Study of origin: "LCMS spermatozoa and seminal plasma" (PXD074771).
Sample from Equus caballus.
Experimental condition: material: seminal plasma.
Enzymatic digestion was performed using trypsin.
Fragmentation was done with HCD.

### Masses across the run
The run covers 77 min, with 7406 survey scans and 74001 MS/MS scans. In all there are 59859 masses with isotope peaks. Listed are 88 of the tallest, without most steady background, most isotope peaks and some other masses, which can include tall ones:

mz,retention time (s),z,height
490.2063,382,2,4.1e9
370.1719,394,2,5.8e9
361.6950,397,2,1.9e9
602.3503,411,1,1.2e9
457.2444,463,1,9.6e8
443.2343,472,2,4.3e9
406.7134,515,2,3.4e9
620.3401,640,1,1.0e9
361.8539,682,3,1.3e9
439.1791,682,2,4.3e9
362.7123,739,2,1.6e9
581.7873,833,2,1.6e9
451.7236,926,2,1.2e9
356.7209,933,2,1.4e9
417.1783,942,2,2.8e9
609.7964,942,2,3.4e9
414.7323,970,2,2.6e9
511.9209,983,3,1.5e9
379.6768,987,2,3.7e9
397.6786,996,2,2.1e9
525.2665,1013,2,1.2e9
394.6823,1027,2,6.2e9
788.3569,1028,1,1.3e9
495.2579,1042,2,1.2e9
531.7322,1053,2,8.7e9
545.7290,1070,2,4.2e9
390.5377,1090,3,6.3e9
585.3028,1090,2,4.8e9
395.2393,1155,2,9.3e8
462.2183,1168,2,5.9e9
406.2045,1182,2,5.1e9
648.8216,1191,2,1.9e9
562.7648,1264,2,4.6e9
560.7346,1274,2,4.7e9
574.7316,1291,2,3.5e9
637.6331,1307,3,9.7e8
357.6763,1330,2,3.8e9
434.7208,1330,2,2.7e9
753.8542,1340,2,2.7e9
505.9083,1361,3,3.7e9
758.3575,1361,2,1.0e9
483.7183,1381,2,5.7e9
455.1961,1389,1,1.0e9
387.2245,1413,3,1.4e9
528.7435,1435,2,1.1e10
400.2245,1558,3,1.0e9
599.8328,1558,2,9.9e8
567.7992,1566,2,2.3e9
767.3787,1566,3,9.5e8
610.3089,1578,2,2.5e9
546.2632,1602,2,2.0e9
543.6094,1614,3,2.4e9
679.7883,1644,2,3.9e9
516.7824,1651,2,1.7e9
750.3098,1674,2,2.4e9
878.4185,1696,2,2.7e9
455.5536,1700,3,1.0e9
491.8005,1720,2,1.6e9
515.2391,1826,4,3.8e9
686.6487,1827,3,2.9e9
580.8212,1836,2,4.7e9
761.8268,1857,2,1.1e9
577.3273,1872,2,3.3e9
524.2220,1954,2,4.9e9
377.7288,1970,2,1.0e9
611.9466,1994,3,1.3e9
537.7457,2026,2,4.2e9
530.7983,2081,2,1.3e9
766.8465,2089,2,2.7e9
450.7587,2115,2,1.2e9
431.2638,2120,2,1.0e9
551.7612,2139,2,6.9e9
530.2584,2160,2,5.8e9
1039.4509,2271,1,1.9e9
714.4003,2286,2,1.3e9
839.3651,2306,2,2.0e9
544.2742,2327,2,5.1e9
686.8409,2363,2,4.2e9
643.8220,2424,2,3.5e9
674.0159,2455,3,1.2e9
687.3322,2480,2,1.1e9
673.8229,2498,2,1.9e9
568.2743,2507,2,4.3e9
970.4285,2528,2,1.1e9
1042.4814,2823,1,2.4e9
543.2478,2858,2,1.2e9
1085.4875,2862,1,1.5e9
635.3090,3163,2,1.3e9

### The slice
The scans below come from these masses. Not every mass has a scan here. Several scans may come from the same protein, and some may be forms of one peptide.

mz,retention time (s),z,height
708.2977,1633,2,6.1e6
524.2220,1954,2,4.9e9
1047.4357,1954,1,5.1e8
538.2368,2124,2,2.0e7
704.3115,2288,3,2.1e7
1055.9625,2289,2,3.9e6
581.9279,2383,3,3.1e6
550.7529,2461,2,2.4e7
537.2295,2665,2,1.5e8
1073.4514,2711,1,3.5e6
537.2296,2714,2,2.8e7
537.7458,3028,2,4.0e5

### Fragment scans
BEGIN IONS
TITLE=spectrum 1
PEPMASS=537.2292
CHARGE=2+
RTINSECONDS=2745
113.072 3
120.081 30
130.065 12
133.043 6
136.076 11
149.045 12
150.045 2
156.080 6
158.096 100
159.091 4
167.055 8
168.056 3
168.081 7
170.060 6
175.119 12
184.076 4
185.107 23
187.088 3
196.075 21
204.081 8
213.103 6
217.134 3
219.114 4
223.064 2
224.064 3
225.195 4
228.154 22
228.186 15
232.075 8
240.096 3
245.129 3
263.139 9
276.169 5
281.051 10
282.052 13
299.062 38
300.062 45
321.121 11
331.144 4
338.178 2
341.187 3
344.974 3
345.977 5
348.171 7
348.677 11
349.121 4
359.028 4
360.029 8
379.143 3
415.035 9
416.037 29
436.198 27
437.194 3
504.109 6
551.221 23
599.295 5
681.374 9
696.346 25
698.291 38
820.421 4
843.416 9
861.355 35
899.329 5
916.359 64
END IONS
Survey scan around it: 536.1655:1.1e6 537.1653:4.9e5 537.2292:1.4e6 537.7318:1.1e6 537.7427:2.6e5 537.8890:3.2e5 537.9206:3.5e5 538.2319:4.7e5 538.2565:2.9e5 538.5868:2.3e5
What each peak is: 120.081 (Imm-F); 133.043 (Imm-C(cam)); 136.076 (Imm-Y); 159.091 (Imm-W); 175.119 (y1); 185.107 (a1); 213.103 (b1); 276.169 (y2); 348.171 (a2); 436.198 (y3); 551.221 (y4); 698.291 (y5); 861.355 (y6); 899.329 (b6)
Leading candidate: (+26)-WYFDC(cam)TR - probable
Protein: Fibronectin type-II domain-containing protein (A0A3Q2I719)

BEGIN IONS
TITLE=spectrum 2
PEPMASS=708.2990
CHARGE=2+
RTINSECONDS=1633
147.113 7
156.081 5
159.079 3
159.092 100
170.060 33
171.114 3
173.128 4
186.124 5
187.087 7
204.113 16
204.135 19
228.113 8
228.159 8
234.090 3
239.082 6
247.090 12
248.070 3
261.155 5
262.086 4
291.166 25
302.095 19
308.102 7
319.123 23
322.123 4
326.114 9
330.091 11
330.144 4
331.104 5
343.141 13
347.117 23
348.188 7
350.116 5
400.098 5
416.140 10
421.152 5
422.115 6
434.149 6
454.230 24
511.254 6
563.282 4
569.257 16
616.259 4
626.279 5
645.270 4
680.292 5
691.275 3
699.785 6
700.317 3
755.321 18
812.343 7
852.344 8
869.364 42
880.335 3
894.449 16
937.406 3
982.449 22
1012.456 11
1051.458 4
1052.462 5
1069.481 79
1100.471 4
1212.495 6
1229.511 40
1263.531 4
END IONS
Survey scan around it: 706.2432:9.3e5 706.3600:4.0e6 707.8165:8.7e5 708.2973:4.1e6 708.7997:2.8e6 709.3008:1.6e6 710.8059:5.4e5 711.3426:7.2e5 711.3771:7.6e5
What each peak is: 147.113 (y1); 159.092 (Imm-W); 186.124 (y2-H2O); 204.135 (y2); 248.070 (int C(cam)S); 291.166 (y3); 319.123 (a2); 347.117 (b2); 416.140 (b3-H2O); 434.149 (b3); 454.230 (y4); 569.257 (y5); 699.785 (precursor-NH3++); 755.321 (y6); 852.344 (y7-NH3); 869.364 (y7); 982.449 (y8); 1052.462 (y9-NH3); 1069.481 (y9); 1212.495 (y10-NH3); 1229.511 (y10)
Leading candidate: WC(cam)SLNE(cam)DYSGK - outside chance; else WC(cam)SLNEDYSGK(cam) - outside chance; else WC(cam)SLNED(cam)YSGK - outside chance
Same sequence; the site is what is uncertain.
Protein: Fibronectin type-II domain-containing protein (A0A3Q2I719), if the peptide is right

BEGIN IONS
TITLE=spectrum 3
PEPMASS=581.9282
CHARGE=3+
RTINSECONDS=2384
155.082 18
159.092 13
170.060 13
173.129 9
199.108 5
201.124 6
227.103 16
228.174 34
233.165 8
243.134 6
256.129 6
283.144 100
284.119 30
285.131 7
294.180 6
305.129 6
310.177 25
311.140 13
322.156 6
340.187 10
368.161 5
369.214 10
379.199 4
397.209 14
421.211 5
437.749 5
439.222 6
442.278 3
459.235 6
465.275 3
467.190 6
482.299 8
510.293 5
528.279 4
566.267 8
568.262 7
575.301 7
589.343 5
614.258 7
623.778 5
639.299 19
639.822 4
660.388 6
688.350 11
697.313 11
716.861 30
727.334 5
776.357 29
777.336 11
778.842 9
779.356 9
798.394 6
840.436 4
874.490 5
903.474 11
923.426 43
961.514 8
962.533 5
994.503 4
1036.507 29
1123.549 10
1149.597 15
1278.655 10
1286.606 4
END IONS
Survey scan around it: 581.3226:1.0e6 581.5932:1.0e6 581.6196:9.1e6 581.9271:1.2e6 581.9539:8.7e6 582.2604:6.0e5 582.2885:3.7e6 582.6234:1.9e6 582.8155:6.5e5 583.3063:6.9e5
What each peak is: 159.092 (Imm-W); 256.129 (y4-NH3++); 294.180 (y2); 322.156 (y5++); 528.279 (y4); 566.267 (y9++); 623.778 (y10++); 697.313 (y11++); 778.842 (y12++)
Leading candidate: WYFDC(cam)TRADSFFK as its M+1 isotope - probable
Protein: Fibronectin type-II domain-containing protein (A0A3Q2I719)

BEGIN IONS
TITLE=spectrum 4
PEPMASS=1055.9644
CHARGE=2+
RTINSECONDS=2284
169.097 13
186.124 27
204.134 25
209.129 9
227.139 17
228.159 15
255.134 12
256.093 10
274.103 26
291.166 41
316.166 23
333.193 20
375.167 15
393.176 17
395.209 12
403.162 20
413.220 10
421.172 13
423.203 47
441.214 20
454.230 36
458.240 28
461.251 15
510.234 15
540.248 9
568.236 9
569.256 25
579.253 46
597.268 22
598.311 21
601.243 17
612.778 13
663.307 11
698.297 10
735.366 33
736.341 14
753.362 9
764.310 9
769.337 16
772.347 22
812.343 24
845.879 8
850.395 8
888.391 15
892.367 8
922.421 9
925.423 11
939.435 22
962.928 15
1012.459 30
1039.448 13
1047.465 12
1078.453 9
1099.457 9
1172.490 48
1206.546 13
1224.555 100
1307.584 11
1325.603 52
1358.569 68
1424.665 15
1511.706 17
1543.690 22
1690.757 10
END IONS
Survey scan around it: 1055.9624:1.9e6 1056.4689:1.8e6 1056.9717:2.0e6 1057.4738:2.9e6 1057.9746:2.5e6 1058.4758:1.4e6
What each peak is: 186.124 (y2-H2O); 204.134 (y2); 256.093 (b3-H2O); 274.103 (b3); 291.166 (y3); 333.193 (int FK(cam)); 393.176 (a4); 403.162 (b4-H2O); 421.172 (b4); 454.230 (y4); 540.248 (a5); 568.236 (b5); 569.256 (y5); 698.297 (y6); 753.362 (b6); 772.347 (y12++); 812.343 (y7); 845.879 (y13++); 925.423 (y8); 939.435 (b7); 962.928 (y15++); 1012.459 (y9); 1099.457 (b8); 1172.490 (y10); 1358.569 (y11); 1543.690 (y12); 1690.757 (y13)
Leading candidate: ADSFFK(cam)WC(cam)SLNEDYSGK - probable
Protein: Fibronectin type-II domain-containing protein (A0A3Q2I719)

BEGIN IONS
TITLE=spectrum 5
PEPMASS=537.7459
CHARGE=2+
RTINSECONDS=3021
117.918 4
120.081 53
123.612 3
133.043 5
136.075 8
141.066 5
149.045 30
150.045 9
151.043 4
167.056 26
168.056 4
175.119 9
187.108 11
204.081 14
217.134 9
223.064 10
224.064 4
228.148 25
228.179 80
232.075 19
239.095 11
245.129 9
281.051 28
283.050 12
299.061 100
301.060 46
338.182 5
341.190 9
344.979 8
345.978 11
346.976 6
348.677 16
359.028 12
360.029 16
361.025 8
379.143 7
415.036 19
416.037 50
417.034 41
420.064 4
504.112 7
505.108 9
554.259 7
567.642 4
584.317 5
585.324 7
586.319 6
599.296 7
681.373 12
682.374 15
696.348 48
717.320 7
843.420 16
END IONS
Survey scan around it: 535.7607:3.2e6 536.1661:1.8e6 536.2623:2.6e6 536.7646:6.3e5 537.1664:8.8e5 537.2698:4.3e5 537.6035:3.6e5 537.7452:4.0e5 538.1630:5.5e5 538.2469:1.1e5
What each peak is: 120.081 (Imm-F); 133.043 (a1); 136.075 (Imm-Y); 175.119 (y1); 204.081 (a2); 232.075 (b2); 338.182 (y2); 348.677 (y5++); 379.143 (b3); 599.296 (y4); 696.348 (y5); 843.420 (y6)
Leading candidate: C(cam)AFPFNYR - secure
Protein: Fibronectin type-II domain-containing protein (A0A3Q2I719)

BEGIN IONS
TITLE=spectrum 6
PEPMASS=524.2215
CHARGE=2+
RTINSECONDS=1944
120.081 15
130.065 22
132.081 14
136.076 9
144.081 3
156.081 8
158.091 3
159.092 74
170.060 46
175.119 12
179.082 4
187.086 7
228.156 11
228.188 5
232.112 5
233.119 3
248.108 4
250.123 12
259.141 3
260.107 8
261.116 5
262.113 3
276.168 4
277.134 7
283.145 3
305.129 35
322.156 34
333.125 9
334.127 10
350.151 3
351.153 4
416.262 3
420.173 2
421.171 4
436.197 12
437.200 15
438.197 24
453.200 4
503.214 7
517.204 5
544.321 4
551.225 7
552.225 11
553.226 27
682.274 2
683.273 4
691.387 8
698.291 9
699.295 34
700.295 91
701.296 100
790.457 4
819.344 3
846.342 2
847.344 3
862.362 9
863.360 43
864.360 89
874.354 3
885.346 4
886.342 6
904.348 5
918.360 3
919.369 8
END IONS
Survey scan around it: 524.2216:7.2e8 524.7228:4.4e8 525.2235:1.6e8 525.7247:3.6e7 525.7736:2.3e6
Against scan 1, the neutral mass is about 26.02 Da lighter. Shared peaks include that scan's y1, y2, y3, y4 and y5.
What each peak is: 120.081 (Imm-F); 136.076 (Imm-Y); 158.091 (y1-NH3); 159.092 (Imm-W); 175.119 (y1); 259.141 (y2-NH3); 276.168 (y2); 322.156 (a2); 350.151 (b2); 436.197 (y3); 551.225 (y4); 698.291 (y5)
Leading candidate: WYFDC(cam)TR - secure
Protein: Fibronectin type-II domain-containing protein (A0A3Q2I719)

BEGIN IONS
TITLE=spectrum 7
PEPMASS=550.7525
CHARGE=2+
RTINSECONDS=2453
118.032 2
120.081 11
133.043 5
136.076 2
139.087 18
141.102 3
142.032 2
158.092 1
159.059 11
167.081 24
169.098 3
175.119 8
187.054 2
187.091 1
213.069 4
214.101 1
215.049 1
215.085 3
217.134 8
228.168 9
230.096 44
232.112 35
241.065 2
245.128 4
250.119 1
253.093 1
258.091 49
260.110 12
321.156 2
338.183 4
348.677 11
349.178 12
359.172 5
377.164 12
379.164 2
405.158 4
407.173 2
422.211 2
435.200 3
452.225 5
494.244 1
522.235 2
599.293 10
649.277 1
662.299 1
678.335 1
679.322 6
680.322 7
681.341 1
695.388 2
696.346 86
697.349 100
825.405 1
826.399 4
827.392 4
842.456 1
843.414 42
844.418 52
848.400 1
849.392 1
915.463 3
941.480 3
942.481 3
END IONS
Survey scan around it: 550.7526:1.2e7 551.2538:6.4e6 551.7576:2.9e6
Relative to scan 5, this peptide measures about 26.01 Da heavier. Shared peaks include that scan's y1, y2, y4, y5, y5++ and y6. Shifted by that mass: scan 5's b2 to 258.091, b3 to 405.158.
What each peak is: 120.081 (Imm-F); 133.043 (Imm-C(cam)); 136.076 (Imm-Y); 158.092 (y1-NH3); 159.059 (a1); 175.119 (y1); 187.054 (b1); 217.134 (int FP-CO); 230.096 (a2); 245.128 (int FP); 258.091 (b2); 321.156 (y2-NH3); 338.183 (y2); 348.677 (y5++); 359.172 (int PFN); 377.164 (a3); 405.158 (b3); 422.211 (y6++); 435.200 (y3-NH3); 452.225 (y3); 522.235 (int PFNY); 599.293 (y4); 649.277 (b5); 679.322 (y5-NH3); 696.346 (y5); 843.414 (y6)
Leading candidate: (+26)-C(cam)AFPFNYR - probable
Protein: Fibronectin type-II domain-containing protein (A0A3Q2I719)

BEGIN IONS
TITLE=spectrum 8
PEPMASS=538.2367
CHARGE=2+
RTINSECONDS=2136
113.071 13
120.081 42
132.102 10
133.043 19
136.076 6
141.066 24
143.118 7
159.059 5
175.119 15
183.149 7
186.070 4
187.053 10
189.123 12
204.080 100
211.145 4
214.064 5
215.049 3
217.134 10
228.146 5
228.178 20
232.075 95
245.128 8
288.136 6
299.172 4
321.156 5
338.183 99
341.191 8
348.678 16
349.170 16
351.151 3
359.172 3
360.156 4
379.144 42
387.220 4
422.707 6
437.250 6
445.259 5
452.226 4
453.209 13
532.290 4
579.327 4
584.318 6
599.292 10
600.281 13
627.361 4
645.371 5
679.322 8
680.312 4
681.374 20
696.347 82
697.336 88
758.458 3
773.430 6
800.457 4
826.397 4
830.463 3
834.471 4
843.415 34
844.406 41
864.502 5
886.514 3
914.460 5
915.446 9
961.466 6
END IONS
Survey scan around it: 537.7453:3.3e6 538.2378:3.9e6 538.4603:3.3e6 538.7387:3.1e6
Compared with scan 5, this peptide measures about 0.98 Da heavier. Recurring here: scan 5's b2, b3, y1 and y2. Moved by the same mass, divided by the ion's charge: that scan's y4 to 600.281, y5 to 697.336, y5++ to 349.170, y6 to 844.406.
What each peak is: 120.081 (Imm-F); 133.043 (a1); 136.076 (Imm-Y); 175.119 (y1); 204.080 (a2); 214.064 (b2-H2O); 217.134 (int FP-CO); 232.075 (b2); 245.128 (int FP); 321.156 (y2-NH3); 338.183 (y2); 349.170 (y5++); 351.151 (a3); 360.156 (int PFN(deam)); 379.144 (b3); 422.707 (y6++); 453.209 (y3); 600.281 (y4); 680.312 (y5-NH3); 697.336 (y5); 844.406 (y6); 915.446 (y7)
Leading candidate: C(cam)AFPFN(deam)YR - secure
Protein: Fibronectin type-II domain-containing protein (A0A3Q2I719)

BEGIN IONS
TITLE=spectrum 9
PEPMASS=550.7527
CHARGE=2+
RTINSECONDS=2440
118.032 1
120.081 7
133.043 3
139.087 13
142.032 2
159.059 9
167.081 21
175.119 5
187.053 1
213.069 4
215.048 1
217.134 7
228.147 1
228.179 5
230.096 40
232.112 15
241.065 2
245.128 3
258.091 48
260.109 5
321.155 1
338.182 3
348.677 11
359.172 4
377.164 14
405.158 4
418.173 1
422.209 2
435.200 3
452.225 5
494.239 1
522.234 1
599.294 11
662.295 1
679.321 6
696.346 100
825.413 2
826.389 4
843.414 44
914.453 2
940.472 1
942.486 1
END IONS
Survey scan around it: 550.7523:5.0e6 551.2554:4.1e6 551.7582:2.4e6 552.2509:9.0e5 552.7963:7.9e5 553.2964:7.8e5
Same precursor as scan 7 and at about the same time. Recurring here: that scan's y1, y2, y3, y4, y5, y5++, y6 and y6++.
What each peak is: 120.081 (Imm-F); 133.043 (Imm-C(cam)); 159.059 (a1); 175.119 (y1); 187.053 (b1); 217.134 (int FP-CO); 230.096 (a2); 245.128 (int FP); 258.091 (b2); 321.155 (y2-NH3); 338.182 (y2); 348.677 (y5++); 359.172 (int PFN); 377.164 (a3); 405.158 (b3); 422.209 (y6++); 435.200 (y3-NH3); 452.225 (y3); 522.234 (int PFNY); 599.294 (y4); 679.321 (y5-NH3); 696.346 (y5); 826.389 (y6-NH3); 843.414 (y6); 914.453 (y7)
Leading candidate: (+26)-C(cam)AFPFNYR - probable
Protein: Fibronectin type-II domain-containing protein (A0A3Q2I719)

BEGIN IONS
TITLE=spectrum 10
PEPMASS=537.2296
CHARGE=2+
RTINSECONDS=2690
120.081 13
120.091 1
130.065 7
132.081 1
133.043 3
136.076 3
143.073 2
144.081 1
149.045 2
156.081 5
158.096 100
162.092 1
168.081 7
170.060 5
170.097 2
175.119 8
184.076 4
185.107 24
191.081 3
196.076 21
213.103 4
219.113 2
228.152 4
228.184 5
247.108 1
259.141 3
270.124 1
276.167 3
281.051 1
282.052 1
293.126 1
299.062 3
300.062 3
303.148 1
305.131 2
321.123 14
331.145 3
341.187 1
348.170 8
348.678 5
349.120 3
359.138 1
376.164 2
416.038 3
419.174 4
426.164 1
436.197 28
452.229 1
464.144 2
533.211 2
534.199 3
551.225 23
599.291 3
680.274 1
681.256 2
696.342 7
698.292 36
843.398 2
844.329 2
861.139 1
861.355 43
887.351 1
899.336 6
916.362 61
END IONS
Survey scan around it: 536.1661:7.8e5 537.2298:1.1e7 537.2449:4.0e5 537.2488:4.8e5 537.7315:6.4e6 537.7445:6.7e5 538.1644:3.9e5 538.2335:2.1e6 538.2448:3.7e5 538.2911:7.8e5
The same precursor as scan 1. Shared peaks include scan 1's b1, b6, y1, y2, y3, y4, y5 and y6.
What each peak is: 120.081 (Imm-F); 133.043 (Imm-C(cam)); 136.076 (Imm-Y); 175.119 (y1); 185.107 (a1); 213.103 (b1); 259.141 (y2-NH3); 276.167 (y2); 348.170 (a2); 376.164 (b2); 419.174 (y3-NH3); 426.164 (int YFD); 436.197 (y3); 533.211 (y4-H2O); 534.199 (y4-NH3); 551.225 (y4); 698.292 (y5); 844.329 (y6-NH3); 861.355 (y6); 899.336 (b6)
Leading candidate: (+26)-WYFDC(cam)TR - favoured
Protein: Fibronectin type-II domain-containing protein (A0A3Q2I719), if the peptide is right

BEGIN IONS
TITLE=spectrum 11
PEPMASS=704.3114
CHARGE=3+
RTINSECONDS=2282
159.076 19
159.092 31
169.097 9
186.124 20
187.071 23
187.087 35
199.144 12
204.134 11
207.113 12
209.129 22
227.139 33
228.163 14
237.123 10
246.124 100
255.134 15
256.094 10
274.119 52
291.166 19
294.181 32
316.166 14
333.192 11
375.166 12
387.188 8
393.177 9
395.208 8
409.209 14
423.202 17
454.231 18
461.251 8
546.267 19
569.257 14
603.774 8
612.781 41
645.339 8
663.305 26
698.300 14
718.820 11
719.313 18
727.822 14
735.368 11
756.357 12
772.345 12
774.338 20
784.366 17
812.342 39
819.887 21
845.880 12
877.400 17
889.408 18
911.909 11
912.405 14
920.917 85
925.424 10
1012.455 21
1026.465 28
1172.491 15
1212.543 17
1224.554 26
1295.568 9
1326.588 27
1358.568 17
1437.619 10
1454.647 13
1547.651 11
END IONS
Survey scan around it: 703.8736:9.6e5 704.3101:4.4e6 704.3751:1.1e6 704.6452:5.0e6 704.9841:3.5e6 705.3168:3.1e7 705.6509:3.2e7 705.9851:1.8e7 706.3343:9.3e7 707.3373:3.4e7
Same neutral mass as scan 4, at another charge and at about the same time. The peaks in common include scan 4's y6, y7, y8, y9, y10, y11, y12++ and y13++.
What each peak is: 159.076 (a2); 159.092 (Imm-W); 186.124 (y2-H2O); 187.071 (b2); 204.134 (y2); 256.094 (b3-H2O); 291.166 (y3); 454.231 (y4); 569.257 (y5); 698.300 (y6); 772.345 (y12++); 812.342 (y7); 845.880 (y13++); 925.424 (y8); 1012.455 (y9); 1172.491 (y10); 1358.568 (y11)
Leading candidate: ADSFFK(cam)WC(cam)SLNEDYSGK - probable
Protein: Fibronectin type-II domain-containing protein (A0A3Q2I719)

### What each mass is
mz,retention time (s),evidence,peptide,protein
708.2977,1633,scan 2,WC(cam)SLNE(cam)DYSGK (only a guess),"Fibronectin type-II domain-containing protein (A0A3Q2I719), if the peptide is right"
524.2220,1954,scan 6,WYFDC(cam)TR,Fibronectin type-II domain-containing protein (A0A3Q2I719)
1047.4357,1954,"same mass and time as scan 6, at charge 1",WYFDC(cam)TR,Fibronectin type-II domain-containing protein (A0A3Q2I719)
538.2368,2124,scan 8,C(cam)AFPFN(deam)YR,Fibronectin type-II domain-containing protein (A0A3Q2I719)
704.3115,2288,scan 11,ADSFFK(cam)WC(cam)SLNEDYSGK,Fibronectin type-II domain-containing protein (A0A3Q2I719)
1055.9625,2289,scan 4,ADSFFK(cam)WC(cam)SLNEDYSGK,Fibronectin type-II domain-containing protein (A0A3Q2I719)
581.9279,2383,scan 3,WYFDC(cam)TRADSFFK as its M+1 isotope,Fibronectin type-II domain-containing protein (A0A3Q2I719)
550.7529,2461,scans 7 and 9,(+26)-C(cam)AFPFNYR,Fibronectin type-II domain-containing protein (A0A3Q2I719)
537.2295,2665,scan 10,(+26)-WYFDC(cam)TR (uncertain),"Fibronectin type-II domain-containing protein (A0A3Q2I719), if the peptide is right"
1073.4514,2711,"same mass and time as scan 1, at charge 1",(+26)-WYFDC(cam)TR,Fibronectin type-II domain-containing protein (A0A3Q2I719)
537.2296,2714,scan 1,(+26)-WYFDC(cam)TR,Fibronectin type-II domain-containing protein (A0A3Q2I719)
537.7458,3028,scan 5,C(cam)AFPFNYR,Fibronectin type-II domain-containing protein (A0A3Q2I719)

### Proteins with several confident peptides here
- Scans 1, 3, 4, 5, 6, 7, 8, 9 and 11: 4 peptides of Fibronectin type-II domain-containing protein (A0A3Q2I719). These scans cover residues 53-60 and 63-86 of its 139 residues. Scans 2 and 10 may belong here too.